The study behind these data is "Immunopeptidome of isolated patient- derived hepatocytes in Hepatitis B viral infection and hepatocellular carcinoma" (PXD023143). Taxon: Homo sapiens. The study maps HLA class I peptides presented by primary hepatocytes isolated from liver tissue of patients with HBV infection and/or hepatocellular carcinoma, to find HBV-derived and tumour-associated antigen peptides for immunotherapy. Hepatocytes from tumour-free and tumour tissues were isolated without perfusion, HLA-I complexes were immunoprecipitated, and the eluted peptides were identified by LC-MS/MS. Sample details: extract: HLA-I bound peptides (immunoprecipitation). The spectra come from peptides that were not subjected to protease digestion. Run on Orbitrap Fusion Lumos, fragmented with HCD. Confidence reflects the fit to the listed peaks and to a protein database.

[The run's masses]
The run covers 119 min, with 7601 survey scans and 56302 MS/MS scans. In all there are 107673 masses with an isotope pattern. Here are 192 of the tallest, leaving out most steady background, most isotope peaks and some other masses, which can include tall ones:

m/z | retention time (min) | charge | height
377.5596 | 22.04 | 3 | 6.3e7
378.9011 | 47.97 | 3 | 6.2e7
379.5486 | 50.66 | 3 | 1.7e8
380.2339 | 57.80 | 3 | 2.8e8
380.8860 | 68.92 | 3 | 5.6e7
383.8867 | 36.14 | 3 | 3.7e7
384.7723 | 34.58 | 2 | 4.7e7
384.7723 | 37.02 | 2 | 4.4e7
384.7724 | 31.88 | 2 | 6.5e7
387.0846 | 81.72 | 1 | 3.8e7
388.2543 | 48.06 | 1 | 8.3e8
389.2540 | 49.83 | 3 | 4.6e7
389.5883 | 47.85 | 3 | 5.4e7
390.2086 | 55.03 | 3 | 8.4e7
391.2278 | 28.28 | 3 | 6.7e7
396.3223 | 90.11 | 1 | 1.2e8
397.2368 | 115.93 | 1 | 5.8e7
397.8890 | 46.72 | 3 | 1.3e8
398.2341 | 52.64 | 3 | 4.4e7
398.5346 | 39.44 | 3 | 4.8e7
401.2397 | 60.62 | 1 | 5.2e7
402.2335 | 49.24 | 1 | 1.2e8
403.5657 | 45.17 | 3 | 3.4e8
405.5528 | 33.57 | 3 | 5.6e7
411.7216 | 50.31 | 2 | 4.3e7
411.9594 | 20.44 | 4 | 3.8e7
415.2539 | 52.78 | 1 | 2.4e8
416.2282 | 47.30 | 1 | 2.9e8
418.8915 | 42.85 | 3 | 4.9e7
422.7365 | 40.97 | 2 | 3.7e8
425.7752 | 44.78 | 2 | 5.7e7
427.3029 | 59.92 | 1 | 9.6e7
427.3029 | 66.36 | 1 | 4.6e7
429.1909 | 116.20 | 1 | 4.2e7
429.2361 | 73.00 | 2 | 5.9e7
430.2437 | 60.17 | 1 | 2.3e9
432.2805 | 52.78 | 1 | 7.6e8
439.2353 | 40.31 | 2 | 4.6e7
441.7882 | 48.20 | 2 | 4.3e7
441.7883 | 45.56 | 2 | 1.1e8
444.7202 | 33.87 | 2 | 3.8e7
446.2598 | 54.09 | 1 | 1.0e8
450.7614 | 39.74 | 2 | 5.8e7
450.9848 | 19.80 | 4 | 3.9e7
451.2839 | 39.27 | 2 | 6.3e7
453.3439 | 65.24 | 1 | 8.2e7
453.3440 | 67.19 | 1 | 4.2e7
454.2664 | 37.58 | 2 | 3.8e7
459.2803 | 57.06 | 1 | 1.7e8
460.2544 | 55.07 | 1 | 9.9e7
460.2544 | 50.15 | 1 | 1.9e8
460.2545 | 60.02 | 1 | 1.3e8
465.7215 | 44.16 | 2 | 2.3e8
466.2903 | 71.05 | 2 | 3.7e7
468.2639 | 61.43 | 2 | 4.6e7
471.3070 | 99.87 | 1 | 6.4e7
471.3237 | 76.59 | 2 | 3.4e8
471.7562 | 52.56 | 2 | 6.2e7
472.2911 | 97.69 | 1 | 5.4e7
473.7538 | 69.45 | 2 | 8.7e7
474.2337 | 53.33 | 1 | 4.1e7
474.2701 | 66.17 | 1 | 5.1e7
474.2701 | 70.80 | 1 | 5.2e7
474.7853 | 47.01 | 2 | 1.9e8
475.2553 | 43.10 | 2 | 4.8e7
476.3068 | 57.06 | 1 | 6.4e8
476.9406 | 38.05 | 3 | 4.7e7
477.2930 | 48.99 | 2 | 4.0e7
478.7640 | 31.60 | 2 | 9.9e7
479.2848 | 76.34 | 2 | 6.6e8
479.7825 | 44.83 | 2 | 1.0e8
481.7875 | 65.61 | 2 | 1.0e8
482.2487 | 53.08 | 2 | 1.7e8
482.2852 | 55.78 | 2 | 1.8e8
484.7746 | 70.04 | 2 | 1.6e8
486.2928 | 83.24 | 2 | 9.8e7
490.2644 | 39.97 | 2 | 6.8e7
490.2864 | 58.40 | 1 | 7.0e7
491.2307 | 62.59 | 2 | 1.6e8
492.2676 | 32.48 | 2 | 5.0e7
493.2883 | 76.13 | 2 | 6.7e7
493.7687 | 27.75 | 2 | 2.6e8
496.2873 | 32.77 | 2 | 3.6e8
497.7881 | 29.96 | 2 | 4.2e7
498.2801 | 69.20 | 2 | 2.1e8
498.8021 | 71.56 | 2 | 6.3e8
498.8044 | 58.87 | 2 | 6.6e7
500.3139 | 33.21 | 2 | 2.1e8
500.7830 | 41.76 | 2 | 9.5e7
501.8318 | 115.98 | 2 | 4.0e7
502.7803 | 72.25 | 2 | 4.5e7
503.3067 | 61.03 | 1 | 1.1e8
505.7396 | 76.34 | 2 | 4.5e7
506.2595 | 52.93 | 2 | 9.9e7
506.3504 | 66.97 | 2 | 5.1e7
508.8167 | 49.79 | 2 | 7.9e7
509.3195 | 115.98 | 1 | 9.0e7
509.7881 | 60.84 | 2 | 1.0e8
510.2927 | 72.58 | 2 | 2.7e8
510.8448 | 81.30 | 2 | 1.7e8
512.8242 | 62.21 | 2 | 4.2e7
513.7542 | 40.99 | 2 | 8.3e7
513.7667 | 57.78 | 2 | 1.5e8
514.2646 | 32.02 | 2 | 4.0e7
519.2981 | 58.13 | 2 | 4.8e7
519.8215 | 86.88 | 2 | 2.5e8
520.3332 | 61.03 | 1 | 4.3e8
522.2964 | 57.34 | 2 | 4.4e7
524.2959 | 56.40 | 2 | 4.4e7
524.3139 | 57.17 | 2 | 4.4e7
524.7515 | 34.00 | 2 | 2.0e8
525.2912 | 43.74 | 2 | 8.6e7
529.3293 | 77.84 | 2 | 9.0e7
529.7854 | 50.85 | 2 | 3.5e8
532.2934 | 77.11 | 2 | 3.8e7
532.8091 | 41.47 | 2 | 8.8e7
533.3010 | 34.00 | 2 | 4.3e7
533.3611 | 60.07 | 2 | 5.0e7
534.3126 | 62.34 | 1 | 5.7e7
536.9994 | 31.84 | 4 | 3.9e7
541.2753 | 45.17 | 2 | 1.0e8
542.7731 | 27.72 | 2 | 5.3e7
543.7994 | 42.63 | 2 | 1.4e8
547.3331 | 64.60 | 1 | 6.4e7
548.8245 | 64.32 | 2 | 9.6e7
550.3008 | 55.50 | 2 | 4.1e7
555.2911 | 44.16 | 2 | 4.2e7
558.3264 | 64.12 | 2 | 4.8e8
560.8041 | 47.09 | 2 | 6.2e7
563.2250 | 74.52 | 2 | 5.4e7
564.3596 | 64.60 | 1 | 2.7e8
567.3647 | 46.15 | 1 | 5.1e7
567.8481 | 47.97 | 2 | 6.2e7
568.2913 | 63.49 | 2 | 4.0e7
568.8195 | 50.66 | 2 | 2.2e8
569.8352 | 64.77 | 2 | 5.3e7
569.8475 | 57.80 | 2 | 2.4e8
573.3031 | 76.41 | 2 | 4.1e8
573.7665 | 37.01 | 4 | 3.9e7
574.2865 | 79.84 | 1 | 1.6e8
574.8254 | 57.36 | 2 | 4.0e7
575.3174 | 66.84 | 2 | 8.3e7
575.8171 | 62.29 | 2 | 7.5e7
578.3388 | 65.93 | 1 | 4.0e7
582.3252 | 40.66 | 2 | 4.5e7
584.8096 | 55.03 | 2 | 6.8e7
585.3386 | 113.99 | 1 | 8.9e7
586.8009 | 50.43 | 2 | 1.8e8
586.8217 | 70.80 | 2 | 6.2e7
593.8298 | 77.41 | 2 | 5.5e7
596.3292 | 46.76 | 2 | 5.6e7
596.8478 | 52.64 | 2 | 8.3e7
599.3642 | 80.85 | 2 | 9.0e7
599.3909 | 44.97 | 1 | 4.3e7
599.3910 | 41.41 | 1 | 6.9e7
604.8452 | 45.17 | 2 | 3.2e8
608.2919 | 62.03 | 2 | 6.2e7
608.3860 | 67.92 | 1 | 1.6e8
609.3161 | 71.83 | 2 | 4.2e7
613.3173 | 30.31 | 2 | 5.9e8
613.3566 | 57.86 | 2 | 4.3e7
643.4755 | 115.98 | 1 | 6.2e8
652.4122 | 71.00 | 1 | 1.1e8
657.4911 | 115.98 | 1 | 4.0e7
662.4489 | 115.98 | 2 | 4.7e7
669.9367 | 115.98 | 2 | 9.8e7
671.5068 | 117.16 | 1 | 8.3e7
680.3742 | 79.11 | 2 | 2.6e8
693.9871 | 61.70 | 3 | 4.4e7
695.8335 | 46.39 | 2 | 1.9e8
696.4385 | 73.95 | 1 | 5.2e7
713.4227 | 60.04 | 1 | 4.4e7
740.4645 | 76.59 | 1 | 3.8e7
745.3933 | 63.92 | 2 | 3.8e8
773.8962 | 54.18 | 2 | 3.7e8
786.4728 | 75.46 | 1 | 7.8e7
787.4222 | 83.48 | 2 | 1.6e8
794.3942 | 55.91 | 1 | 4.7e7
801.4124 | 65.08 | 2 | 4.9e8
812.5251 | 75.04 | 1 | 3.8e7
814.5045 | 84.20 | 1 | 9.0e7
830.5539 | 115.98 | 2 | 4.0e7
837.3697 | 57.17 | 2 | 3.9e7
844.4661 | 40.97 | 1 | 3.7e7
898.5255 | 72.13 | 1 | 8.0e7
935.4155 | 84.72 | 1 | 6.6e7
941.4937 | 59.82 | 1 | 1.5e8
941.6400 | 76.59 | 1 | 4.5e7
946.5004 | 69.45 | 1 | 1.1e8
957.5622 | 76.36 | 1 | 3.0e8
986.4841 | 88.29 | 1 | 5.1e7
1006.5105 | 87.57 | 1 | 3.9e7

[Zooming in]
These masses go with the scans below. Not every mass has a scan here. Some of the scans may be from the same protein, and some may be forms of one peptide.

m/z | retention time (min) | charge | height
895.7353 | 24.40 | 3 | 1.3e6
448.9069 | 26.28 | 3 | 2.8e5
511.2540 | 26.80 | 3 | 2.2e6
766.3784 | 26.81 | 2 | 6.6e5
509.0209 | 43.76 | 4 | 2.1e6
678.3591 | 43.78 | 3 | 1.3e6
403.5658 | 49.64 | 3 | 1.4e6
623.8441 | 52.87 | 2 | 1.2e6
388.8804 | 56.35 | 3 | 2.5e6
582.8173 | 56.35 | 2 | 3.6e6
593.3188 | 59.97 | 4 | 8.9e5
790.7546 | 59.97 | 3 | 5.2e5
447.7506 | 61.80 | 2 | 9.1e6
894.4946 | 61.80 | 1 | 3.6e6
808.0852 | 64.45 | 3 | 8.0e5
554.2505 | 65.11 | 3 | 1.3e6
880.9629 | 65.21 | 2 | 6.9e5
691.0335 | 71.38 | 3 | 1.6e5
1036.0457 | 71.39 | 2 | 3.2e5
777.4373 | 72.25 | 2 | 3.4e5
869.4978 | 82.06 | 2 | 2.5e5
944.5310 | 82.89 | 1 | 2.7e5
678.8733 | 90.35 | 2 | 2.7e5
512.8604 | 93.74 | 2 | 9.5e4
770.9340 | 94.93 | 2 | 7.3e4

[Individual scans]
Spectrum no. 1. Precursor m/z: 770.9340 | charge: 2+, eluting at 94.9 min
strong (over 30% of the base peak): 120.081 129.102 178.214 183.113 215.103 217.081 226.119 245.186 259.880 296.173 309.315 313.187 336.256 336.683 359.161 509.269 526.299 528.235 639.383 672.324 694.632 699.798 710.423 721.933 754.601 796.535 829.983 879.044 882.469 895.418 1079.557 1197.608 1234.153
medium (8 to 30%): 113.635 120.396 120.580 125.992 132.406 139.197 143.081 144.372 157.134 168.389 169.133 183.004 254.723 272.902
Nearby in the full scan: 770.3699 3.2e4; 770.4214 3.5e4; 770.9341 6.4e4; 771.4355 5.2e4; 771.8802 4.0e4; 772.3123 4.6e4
Peptide: AIQGGVLAGDVTDVLL
Conf.: 0.90
Identified fragments:
mz,ion
245.186,y2
1197.608,b13
526.299,b6
882.469,b10
639.383,b7
710.423,b8
509.269,b6-17
313.187,b3
157.134,a2

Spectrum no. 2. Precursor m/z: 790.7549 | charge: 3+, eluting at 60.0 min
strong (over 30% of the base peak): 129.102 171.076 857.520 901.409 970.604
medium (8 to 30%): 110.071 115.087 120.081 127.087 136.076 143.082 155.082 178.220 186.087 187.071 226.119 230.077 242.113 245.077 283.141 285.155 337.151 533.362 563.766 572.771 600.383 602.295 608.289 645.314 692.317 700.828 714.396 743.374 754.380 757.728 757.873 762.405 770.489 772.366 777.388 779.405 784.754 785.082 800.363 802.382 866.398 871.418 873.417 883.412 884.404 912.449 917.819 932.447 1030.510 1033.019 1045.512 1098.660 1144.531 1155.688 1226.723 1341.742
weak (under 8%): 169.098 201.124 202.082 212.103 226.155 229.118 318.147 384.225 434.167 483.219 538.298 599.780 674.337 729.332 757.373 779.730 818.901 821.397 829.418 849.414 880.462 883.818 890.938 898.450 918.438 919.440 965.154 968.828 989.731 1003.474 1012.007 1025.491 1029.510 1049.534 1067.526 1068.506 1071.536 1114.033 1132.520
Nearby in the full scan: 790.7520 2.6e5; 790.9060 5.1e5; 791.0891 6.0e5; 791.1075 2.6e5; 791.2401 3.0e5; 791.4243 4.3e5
Peptide: NDSQRQATKDAGQISGLNVLRV
Conf.: 0.99
Identified fragments:
mz,ion
857.520,y8
970.604,y9
901.409,b8
770.489,y7
785.082,prec-17(3+)
800.363,b7
1155.688,y11
700.828,b13(2+)
572.771,b10(2+)
1144.531,b10
1098.660,y10
1226.723,y12
600.383,y5
608.289,b11(2+)
563.766,b10-18(2+)
1341.742,y13
692.317,b13-17(2+)
757.873,b14(2+) isotope
230.077,b2
285.155,internal GLN
883.412,b8-18
873.417,a8
1030.510,b9 isotope
714.396,y20(3+)
772.366,a7
784.754,prec-18(3+)
757.373,b14(2+)
1029.510,b9
202.082,a2
729.332,b6
384.225,internal GLNV
599.780,b11-17(2+)

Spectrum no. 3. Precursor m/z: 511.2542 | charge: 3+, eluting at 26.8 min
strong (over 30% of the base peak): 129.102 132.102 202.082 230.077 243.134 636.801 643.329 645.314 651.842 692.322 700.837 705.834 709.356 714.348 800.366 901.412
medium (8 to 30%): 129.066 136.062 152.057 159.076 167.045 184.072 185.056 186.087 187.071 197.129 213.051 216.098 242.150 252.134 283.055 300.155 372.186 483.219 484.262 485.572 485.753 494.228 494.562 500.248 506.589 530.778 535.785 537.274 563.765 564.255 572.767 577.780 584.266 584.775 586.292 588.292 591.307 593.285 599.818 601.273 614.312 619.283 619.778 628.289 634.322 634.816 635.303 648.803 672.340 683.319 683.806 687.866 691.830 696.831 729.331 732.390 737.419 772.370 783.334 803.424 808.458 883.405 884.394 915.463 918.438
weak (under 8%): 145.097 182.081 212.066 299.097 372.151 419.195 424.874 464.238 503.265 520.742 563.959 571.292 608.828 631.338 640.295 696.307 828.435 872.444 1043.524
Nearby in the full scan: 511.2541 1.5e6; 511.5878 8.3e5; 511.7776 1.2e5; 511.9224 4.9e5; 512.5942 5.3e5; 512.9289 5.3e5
Relative to scan 2, this peptide measures about 838.50 Da lighter. Shared peaks include scan 2's b2, b6, b7, b8 and b10(2+). Shifted by that mass: scan 2's y9 to 132.102 (y1 here).
Peptide: NDSQRQATKDAGQI
Conf.: 0.99
Identified fragments:
mz,ion
651.842,y12(2+)
643.329,y12-17(2+)
132.102,y1
230.077,b2
901.412,b8
709.356,y13(2+)
202.082,a2
636.801,b12(2+)
692.322,b13-17(2+)
800.366,b7
243.134,y2-17
216.098,internal SQ
484.262,internal QRQA
628.289,b12-17(2+)
599.818,y11-17(2+)
691.830,b13-18(2+)
300.155,y3-17
883.405,b8-18
572.767,b10(2+)
884.394,b8-17
535.785,y10-17(2+)
729.331,b6
242.150,y2-18
614.312,y6-17
601.273,b5
372.186,internal KDAG
187.071,internal DA
783.334,b7-17
732.390,y7
213.051,b2-17
564.255,b10-17(2+)
159.076,internal DA-28
563.765,b10-18(2+)
129.066,internal AG
186.087,internal GQ
772.370,a7
803.424,y8
372.151,internal DAGQ
212.066,b2-18
299.097,b3-18
631.338,y6

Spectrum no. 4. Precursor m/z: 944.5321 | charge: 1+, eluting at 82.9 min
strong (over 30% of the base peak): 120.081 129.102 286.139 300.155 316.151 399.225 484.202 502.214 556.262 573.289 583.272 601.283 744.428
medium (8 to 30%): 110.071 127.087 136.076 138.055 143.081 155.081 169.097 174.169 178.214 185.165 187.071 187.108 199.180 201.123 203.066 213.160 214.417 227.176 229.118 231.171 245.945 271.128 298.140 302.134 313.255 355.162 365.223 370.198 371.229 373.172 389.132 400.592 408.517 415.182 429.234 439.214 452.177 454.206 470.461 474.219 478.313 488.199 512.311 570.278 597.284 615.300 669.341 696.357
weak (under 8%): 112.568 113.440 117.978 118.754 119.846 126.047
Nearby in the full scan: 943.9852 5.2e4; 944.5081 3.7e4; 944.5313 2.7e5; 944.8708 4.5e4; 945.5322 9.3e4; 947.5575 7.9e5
Peptide: SDIGEVILV
Conf.: 0.95
Identified fragments:
mz,ion
601.283,b6
502.214,b5
286.139,internal DIG
583.272,b6-18
316.151,b3
484.202,b5-18
399.225,internal IGEV
300.155,internal IGE
573.289,a6
373.172,b4
696.357,b7-18
474.219,a5
213.160,y2-18
231.171,y2
415.182,internal DIGE
355.162,b4-18
203.066,b2

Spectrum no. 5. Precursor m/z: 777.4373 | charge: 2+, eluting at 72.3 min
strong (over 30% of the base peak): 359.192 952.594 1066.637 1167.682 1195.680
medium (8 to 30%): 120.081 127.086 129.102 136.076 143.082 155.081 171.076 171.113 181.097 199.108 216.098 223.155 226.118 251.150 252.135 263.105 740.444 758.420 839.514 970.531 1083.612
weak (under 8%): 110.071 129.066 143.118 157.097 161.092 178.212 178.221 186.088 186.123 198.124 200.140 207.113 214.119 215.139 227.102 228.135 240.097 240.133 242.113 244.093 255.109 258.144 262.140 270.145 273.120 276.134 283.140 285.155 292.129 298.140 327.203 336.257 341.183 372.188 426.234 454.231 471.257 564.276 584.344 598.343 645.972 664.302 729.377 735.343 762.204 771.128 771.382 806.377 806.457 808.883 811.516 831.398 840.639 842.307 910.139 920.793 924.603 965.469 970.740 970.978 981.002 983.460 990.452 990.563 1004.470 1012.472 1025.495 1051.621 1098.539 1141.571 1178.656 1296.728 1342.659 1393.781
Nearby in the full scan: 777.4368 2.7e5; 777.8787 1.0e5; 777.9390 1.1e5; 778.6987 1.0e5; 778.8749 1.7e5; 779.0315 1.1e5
Peptide: SGLNVLRVINEPTAA
Conf.: 0.99
Identified fragments:
mz,ion
1195.680,b11
359.192,y4
952.594,b9
1066.637,b10
1167.682,a11
1083.612,y10
839.514,b8
252.135,internal PTA-18
740.444,b7
970.531,y9
143.082,y2-18
924.603,a9
811.516,a8
1178.656,b11-17
1296.728,y12
258.144,b3
270.145,internal PTA
240.133,b3-18
372.188,b4
471.257,b5
584.344,b6
341.183,y4-18
598.343,b11(2+)
1393.781,b13
262.140,y3
454.231,b5-17
161.092,y2
285.155,internal GLN
327.203,internal LNV

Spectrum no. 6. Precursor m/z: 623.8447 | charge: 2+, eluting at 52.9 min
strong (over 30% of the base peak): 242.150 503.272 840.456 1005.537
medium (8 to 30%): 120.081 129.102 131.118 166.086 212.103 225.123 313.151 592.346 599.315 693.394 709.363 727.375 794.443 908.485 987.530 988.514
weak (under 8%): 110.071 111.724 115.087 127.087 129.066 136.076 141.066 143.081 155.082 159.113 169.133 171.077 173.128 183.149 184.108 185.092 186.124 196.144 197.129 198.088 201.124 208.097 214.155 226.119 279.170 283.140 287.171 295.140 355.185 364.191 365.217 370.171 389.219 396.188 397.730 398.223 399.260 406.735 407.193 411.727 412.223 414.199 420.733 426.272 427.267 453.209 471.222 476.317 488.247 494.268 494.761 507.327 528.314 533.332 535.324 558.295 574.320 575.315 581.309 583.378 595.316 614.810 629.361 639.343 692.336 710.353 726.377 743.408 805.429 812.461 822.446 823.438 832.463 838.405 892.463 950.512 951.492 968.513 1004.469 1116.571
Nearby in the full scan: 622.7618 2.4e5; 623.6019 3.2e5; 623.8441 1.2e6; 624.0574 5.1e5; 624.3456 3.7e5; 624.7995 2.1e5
Peptide: IQPNTTGKQLF
Conf.: 0.99
Identified fragments:
mz,ion
1005.537,y9
242.150,b2
503.272,y9(2+)
840.456,b8
599.315,internal PNTTGK
225.123,b2-17
212.103,internal PN
794.443,y7
908.485,y8
166.086,y1
988.514,y9-17
313.151,internal PNT
120.081,immonium F
693.394,y6
592.346,y5
987.530,y9-18
494.268,y9-18(2+)
494.761,y9-17(2+)
214.155,a2
279.170,y2
535.324,y4
186.124,internal GK
420.733,b8(2+)
823.438,b8-17
558.295,y10-18(2+)
226.119,internal QP
412.223,b8-17(2+)
414.199,internal PNTT
427.267,internal GKQL
822.446,b8-18
812.461,a8
968.513,b9
411.727,b8-18(2+)
389.219,y3-18
184.108,internal PN-28
295.140,internal PNT-18
575.315,y5-17
287.171,internal TGK
951.492,b9-17
950.512,b9-18
471.222,internal PNTTG
1116.571,y10-17

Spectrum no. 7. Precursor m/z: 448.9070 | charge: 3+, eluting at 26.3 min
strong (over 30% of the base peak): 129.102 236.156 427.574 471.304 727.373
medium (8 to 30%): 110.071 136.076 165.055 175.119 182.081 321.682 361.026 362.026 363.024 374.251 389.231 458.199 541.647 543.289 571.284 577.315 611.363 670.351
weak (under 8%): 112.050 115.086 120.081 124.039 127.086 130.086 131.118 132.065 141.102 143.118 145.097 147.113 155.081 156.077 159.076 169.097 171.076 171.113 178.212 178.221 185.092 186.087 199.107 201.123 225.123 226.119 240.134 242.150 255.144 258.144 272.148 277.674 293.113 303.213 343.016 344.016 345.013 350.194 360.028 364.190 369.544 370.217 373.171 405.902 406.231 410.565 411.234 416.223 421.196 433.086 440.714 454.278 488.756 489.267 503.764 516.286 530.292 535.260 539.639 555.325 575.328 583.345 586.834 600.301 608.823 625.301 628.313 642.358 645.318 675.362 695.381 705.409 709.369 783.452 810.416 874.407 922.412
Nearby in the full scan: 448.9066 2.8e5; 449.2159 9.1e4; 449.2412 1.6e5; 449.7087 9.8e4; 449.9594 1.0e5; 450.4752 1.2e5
Peptide: DGERLVGM[+15.9949]PAKR
Conf.: 0.99
Identified fragments:
mz,ion
471.304,y4
727.373,b7
427.574,prec-64(3+)
236.156,y4(2+)
571.284,b5
175.119,y1
611.363,y6-64
374.251,y3
670.351,b6
458.199,b4
543.289,a5
810.416,b8-64
410.565,y11(3+)
364.190,b7(2+)
675.362,y6
303.213,y2
642.358,a6
586.834,y10(2+)
874.407,b8
709.369,b7-18
454.278,y4-17

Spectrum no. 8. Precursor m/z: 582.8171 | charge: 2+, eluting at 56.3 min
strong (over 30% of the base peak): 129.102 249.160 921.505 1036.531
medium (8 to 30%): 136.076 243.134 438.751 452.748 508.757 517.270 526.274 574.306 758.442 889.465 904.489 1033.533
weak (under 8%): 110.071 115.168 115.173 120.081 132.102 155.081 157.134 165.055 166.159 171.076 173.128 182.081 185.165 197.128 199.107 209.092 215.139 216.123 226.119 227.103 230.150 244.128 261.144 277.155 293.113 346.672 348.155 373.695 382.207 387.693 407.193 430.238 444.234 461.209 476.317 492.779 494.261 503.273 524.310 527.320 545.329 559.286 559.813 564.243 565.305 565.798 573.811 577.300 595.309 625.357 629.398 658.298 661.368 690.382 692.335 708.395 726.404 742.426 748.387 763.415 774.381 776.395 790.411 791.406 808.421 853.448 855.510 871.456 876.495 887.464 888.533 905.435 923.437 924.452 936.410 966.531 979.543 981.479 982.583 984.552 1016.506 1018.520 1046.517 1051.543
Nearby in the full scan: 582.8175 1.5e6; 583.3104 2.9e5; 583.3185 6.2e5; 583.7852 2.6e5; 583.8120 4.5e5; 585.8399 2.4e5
Peptide: KDYERVLEL
Conf.: 0.99
Identified fragments:
mz,ion
1036.531,y8
921.505,y7
574.306,prec-17(2+)
136.076,immonium Y
517.270,b8(2+)
243.134,y2-18
904.489,b7
508.757,b8-17(2+)
758.442,y6
452.748,b7(2+)
1033.533,b8
226.119,b2-18
244.128,b2
573.811,prec-18(2+)
791.406,b6
629.398,y5
887.464,b7-17
132.102,y1
227.103,b2-17
876.495,a7
774.381,b6-17
1016.506,b8-17
1018.520,y8-18
692.335,b5
293.113,internal YE
444.234,b7-17(2+)
261.144,y2
763.415,a6
387.693,b6-17(2+)
346.672,b5(2+)
407.193,b3
564.243,internal DYER
Further peaks fit a co-eluting peptide: YIYTTKTLY [z=2] - y1 182.081, b2 277.155, y4 524.310, y5 625.357, y6 726.404, b7 871.456, y7 889.465

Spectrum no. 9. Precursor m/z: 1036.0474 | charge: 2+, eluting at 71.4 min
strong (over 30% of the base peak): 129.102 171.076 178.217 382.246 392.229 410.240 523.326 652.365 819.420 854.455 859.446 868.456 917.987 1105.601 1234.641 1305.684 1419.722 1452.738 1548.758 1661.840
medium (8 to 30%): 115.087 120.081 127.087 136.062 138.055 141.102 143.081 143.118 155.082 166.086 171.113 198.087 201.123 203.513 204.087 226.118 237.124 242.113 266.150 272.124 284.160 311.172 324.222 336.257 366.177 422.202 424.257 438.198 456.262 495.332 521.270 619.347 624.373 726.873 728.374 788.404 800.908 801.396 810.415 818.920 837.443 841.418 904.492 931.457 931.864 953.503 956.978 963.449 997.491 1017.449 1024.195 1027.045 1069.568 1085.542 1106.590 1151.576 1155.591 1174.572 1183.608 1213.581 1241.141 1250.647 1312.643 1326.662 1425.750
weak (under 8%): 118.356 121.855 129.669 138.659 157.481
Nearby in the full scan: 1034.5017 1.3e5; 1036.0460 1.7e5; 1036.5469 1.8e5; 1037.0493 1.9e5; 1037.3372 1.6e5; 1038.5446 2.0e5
Peptide: [-17.0265]-QAKVLENAEGARTTPSVVAF
Conf.: 0.99
Identified fragments:
mz,ion
410.240,b4
1419.722,y14
1105.601,y11
868.456,b17(2+)
1548.758,y15
1661.840,y16
1234.641,y12
523.326,b5
392.229,b4-18
382.246,a4
819.420,b16(2+) isotope
859.446,b17-18(2+)
917.987,b18(2+)
1305.684,y13
1452.738,b14
652.365,b6
953.503,b19(2+)
818.920,b16(2+)
284.160,internal PSV
1250.647,b12
120.081,immonium F
726.873,b14(2+)
311.172,b3
619.347,y6
1027.045,prec-18(2+)
810.415,b16-17(2+)
495.332,a5
171.113,internal VA
155.082,a2
237.124,y2
166.086,y1
837.443,b8
266.150,internal PSV-18
624.373,a6
143.118,internal VA-28

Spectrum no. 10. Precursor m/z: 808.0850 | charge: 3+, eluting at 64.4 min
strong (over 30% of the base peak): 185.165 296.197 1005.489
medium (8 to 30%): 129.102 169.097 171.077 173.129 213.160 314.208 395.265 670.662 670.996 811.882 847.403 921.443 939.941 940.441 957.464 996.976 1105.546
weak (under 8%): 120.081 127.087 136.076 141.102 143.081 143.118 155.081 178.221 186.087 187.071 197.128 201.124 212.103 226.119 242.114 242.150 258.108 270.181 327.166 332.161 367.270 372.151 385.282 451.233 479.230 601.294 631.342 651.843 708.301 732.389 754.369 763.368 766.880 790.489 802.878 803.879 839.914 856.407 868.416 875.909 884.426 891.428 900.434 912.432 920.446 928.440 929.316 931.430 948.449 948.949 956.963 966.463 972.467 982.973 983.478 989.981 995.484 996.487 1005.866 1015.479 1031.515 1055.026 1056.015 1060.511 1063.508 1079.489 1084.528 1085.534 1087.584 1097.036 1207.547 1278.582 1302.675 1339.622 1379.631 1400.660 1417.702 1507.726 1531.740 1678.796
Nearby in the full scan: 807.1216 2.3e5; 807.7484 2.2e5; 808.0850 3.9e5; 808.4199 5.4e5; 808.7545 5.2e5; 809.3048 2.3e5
Relative to scan 3, the neutral mass is about 890.49 Da heavier. The peaks in common include scan 3's y6, y7 and y12(2+).
Peptide: VITVPAYFNDSQRQATKDAGQI
Conf.: 0.99
Identified fragments:
mz,ion
1005.489,y18(2+)
296.197,b3-18
185.165,a2
213.160,b2
314.208,b3
996.976,y18-17(2+)
1105.546,y20(2+)
395.265,b4-18
921.443,y16(2+)
957.464,y17(2+) isotope
169.097,internal PA
173.129,internal TV-28
332.161,internal PAY
839.914,y15(2+)
996.487,y18-18(2+)
948.949,y17-17(2+) isotope
120.081,immonium F
1302.675,y12
1055.026,y19(2+)
956.963,y17(2+)
136.076,immonium Y
141.102,internal PA-28
1531.740,y14
948.449,y17-17(2+)
732.389,y7
631.342,y6
201.124,internal TV
197.128,internal VP
912.432,y16-18(2+)
708.301,internal PAYFND
186.087,internal GQ
1087.584,y10
1097.036,y20-17(2+)
187.071,internal DA
372.151,internal DAGQ
479.230,internal PAYF
651.843,y12(2+)
1417.702,y13
242.150,y2-18

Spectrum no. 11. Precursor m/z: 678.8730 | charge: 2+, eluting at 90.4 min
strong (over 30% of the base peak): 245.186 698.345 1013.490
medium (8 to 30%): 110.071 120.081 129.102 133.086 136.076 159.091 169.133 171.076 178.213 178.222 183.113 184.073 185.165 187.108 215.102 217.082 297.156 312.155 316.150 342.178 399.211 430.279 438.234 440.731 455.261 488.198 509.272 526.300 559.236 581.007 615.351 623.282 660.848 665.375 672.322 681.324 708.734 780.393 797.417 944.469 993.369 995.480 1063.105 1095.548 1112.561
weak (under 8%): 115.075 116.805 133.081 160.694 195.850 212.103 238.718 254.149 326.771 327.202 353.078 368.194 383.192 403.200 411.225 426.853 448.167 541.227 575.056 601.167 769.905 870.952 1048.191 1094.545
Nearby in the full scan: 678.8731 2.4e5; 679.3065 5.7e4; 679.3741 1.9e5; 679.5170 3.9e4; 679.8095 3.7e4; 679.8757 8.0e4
Against scan 1, the neutral mass is about 184.12 Da lighter. The peaks in common include that scan's y2. Moved by the same mass: that scan's b6 to 342.178 (b4 here), b7 to 455.261 (b5 here), b8 to 526.300 (b6 here), b10 to 698.345 (b8 here), b13 to 1013.490 (b11 here).
Peptide: QGGVLAGDVTDVLL
Conf.: 0.99
Identified fragments:
mz,ion
1013.490,b11
698.345,b8
245.186,y2
995.480,b11-18
438.234,b5-17
1112.561,b12
526.300,b6
509.272,b6-17
797.417,b9
342.178,b4
187.108,internal DV-28
316.150,internal DVT
455.261,b5
217.082,internal TD
681.324,b8-17
780.393,b9-17
215.102,internal DV
1094.545,b12-18
327.202,internal GGVL

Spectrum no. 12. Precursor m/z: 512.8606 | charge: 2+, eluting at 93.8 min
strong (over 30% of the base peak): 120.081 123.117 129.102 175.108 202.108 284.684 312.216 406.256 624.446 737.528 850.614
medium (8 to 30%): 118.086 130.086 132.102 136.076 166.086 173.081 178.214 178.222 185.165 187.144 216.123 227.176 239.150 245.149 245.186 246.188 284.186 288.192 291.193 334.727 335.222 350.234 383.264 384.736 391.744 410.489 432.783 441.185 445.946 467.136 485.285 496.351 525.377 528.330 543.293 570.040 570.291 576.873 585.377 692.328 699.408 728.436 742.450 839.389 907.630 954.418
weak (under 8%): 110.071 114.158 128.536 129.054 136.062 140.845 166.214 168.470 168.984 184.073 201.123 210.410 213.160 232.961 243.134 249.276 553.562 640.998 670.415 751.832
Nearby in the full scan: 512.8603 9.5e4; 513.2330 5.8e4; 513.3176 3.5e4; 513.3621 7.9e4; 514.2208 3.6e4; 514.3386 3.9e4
Peptide: KLVALVLLGV
Conf.: 0.99
Identified fragments:
mz,ion
737.528,b7
624.446,b6
175.108,y2
850.614,b8
907.630,b9
525.377,b5
118.086,y1
383.264,y4-18
288.192,y3

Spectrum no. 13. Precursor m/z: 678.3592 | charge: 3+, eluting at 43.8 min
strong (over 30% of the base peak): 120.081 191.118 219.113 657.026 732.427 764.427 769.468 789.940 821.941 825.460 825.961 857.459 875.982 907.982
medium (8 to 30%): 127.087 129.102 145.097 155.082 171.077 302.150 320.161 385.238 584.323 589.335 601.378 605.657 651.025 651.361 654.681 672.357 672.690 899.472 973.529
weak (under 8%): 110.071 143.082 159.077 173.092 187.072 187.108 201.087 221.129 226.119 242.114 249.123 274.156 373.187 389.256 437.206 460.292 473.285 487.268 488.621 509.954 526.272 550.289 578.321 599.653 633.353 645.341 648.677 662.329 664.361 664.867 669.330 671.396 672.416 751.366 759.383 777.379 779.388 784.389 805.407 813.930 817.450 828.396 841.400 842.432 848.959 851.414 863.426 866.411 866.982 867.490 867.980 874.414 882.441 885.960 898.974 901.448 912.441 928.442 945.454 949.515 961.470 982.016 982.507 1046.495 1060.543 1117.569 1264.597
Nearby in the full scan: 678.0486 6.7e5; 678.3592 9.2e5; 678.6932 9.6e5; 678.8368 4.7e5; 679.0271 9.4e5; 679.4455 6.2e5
Peptide: AFTADGERLVGM[+15.9949]PAKRQAV
Conf.: 0.99
Identified fragments:
mz,ion
907.982,y17(2+)
191.118,a2
875.982,y17-64(2+)
857.459,y16(2+)
120.081,immonium F
769.468,y7
219.113,b2
825.961,y16-64(2+) isotope
764.427,y14(2+)
821.941,y15(2+)
825.460,y16-64(2+)
789.940,y15-64(2+)
657.026,prec-64(3+)
732.427,y14-64(2+)
672.690,prec-17(3+)
605.657,y17(3+)
385.238,y7(2+)
672.357,prec-18(3+)
320.161,b3
899.472,y8-17
654.681,y18(3+)
302.150,b3-18
155.082,internal TA-18
973.529,y9
601.378,y5
145.097,internal TA-28
961.470,b9
373.187,b4-18
672.416,y6
249.123,internal FT
1264.597,b12
1060.543,b10
1117.569,b11
487.268,y9(2+)
187.072,internal AD
159.077,internal AD-28
898.974,y17-18(2+)
671.396,y12(2+)
221.129,internal FT-28
173.092,internal TA
473.285,y4

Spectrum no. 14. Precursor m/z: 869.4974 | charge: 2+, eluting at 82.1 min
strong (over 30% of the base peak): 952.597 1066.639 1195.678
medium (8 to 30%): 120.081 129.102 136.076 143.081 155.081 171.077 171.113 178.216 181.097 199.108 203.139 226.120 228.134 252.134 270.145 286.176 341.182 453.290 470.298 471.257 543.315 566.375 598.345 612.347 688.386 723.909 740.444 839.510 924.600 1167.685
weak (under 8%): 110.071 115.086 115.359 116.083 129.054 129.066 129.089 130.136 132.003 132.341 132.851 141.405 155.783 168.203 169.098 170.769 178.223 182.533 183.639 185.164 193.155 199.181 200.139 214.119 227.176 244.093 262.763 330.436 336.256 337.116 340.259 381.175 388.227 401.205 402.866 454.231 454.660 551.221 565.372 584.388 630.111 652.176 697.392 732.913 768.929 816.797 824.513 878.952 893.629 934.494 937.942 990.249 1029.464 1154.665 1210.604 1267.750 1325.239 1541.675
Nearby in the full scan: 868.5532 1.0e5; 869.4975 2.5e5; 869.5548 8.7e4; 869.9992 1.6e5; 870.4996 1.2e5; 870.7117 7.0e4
Relative to scan 5, the neutral mass is about 184.12 Da heavier. The peaks in common include scan 5's b5, b7, b8, b9, b10, b11 and b11(2+). Shifted by that mass: scan 5's y4 to 543.315 (y6 here), y9 to 1154.665 (y11 here), y10 to 1267.750 (y12 here).
Peptide: SGLNVLRVINEPTAAAL
Conf.: 0.99
Identified fragments:
mz,ion
1195.678,b11
952.597,b9
1066.639,b10
252.134,internal PTA-18
270.145,internal PTA
924.600,a9
839.510,b8
543.315,y6
1167.685,a11
471.257,b5
341.182,internal PTAA
740.444,b7
203.139,y2
723.909,b14-18(2+)
688.386,b13-18(2+)
598.345,b11(2+)
732.913,b14(2+)
1267.750,y12
214.119,internal AAA
1154.665,y11
454.231,b5-17
697.392,b13(2+)

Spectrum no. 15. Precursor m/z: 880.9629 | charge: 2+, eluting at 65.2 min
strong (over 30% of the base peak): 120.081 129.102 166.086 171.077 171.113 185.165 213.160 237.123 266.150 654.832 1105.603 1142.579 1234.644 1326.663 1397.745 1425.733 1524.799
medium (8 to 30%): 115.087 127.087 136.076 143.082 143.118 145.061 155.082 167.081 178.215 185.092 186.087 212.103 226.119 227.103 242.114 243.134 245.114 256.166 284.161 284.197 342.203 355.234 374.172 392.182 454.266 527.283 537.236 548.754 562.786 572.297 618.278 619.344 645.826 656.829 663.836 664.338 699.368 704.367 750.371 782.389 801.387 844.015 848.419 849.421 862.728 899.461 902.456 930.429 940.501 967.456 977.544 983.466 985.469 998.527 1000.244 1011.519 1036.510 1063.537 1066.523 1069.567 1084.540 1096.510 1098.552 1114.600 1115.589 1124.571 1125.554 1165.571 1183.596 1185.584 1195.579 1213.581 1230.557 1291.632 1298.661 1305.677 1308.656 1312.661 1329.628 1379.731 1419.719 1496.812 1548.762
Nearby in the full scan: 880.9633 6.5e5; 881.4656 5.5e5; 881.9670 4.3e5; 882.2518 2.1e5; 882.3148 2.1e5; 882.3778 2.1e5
Compared with scan 9, this peptide measures about 310.17 Da lighter. The peaks in common include scan 9's y1, y2, y6, y11, y12, y13, y14 and y15. Moved by the same mass, divided by the ion's charge: scan 9's b5 to 213.160 (b2 here), b6 to 342.203 (b3 here), b8 to 527.283 (b5 here), b14 to 1142.579 (b11 here), b16(2+) to 663.836 (b13(2+) here).
Peptide: VLENAEGARTTPSVVAF
Conf.: 0.99
Identified fragments:
mz,ion
1142.579,b11
1425.733,b14
185.165,a2
213.160,b2
1397.745,a14
166.086,y1
1326.663,b13
237.123,y2
654.832,b13-18(2+)
171.113,internal VA
120.081,immonium F
1234.644,y12
266.150,internal PSV-18
1524.799,b15
1105.603,y11
1308.656,b13-18
1496.812,a15
284.161,internal PSV
1419.719,y14
704.367,b14-18(2+)
664.338,b13(2+) isotope
167.081,internal PS-18
1305.677,y13
185.092,internal PS
1548.762,y15
527.283,b5
342.203,b3
143.118,internal VA-28
663.836,b13(2+)
619.344,y6
1124.571,b11-18
454.266,internal PSVVA
186.087,internal NA
1125.554,b11-17
243.134,internal LE
562.786,b11-18(2+)
977.544,y9

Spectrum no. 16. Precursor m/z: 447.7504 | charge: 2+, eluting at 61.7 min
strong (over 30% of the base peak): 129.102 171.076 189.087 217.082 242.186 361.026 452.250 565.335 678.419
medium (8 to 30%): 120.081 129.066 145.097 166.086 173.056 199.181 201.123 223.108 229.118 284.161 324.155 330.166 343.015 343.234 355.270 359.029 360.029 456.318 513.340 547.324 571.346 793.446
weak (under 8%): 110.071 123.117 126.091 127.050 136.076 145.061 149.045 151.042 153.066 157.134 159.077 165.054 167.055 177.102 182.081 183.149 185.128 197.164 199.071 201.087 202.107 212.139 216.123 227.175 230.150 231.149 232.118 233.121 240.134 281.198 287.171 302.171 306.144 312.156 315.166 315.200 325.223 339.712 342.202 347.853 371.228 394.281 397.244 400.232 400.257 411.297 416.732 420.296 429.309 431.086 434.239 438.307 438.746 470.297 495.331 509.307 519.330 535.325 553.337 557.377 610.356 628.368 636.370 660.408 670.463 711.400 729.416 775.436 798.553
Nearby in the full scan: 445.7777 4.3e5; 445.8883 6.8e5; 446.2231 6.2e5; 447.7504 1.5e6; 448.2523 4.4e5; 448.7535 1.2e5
Peptide: TDLLKTGF
Conf.: 0.99
Identified fragments:
mz,ion
452.250,y4
217.082,b2
565.335,y5
189.087,a2
678.419,y6
242.186,internal LK
456.318,internal LLKT
166.086,y1
793.446,y7
120.081,immonium F
330.166,b3
201.123,internal DL-28
324.155,y3
199.181,internal LL-28
355.270,internal LLK
229.118,internal DL
571.346,b5
343.234,internal LKT
547.324,y5-18
223.108,y2
342.202,internal DLL
434.239,y4-18
227.175,internal LL
312.156,b3-18
159.077,internal TG
660.408,y6-18
775.436,y7-18
230.150,internal KT
339.712,y6(2+)
199.071,b2-18
438.746,prec-18(2+)
711.400,b7-18
287.171,internal KTG
729.416,b7
400.257,internal LKTG
470.297,internal DLLK
553.337,b5-18
212.139,internal KT-18
306.144,y3-18
325.223,internal LKT-18
302.171,a3

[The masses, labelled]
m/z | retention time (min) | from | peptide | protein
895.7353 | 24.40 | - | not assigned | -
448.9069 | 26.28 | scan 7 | DGERLVGM[+15.9949]PAKR | HSPA9
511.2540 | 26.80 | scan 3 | NDSQRQATKDAGQI | HSPA9
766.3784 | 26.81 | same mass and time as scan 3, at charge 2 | NDSQRQATKDAGQI | HSPA9
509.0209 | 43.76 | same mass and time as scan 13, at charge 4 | AFTADGERLVGM[+15.9949]PAKRQAV | HSPA9
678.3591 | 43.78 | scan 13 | AFTADGERLVGM[+15.9949]PAKRQAV | HSPA9
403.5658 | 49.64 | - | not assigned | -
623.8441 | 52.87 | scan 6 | IQPNTTGKQLF | MSN (or a close relative)
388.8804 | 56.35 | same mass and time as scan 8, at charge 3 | KDYERVLEL | RPAP3
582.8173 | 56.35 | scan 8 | KDYERVLEL | RPAP3
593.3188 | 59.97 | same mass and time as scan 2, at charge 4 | NDSQRQATKDAGQISGLNVLRV | HSPA9
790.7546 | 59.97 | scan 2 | NDSQRQATKDAGQISGLNVLRV | HSPA9
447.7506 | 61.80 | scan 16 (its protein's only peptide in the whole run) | TDLLKTGF | SCFD2 (rests on one peptide)
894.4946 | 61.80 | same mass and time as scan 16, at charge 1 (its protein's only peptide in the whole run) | TDLLKTGF | SCFD2 (rests on one peptide)
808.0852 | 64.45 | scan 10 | VITVPAYFNDSQRQATKDAGQI | HSPA9
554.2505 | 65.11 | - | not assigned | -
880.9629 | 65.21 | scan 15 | VLENAEGARTTPSVVAF | HSPA9
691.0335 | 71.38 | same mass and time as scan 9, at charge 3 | [-17.0265]-QAKVLENAEGARTTPSVVAF | HSPA9
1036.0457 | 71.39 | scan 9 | [-17.0265]-QAKVLENAEGARTTPSVVAF | HSPA9
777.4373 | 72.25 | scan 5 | SGLNVLRVINEPTAA | HSPA9
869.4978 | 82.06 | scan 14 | SGLNVLRVINEPTAAAL | HSPA9
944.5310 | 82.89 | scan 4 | SDIGEVILV | HSPA9
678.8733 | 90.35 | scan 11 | QGGVLAGDVTDVLL | HSPA9
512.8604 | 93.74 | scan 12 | KLVALVLLGV | PON3
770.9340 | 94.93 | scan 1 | AIQGGVLAGDVTDVLL | HSPA9

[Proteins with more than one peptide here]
- Scans 1, 2, 3, 4, 5, 7, 9, 10, 11, 13, 14 and 15: 12 peptides of Stress-70 protein, mitochondrial (HSPA9, P38646). These scans cover residues 74-110, 190-228, 378-386 and 422-437 of its 679 residues.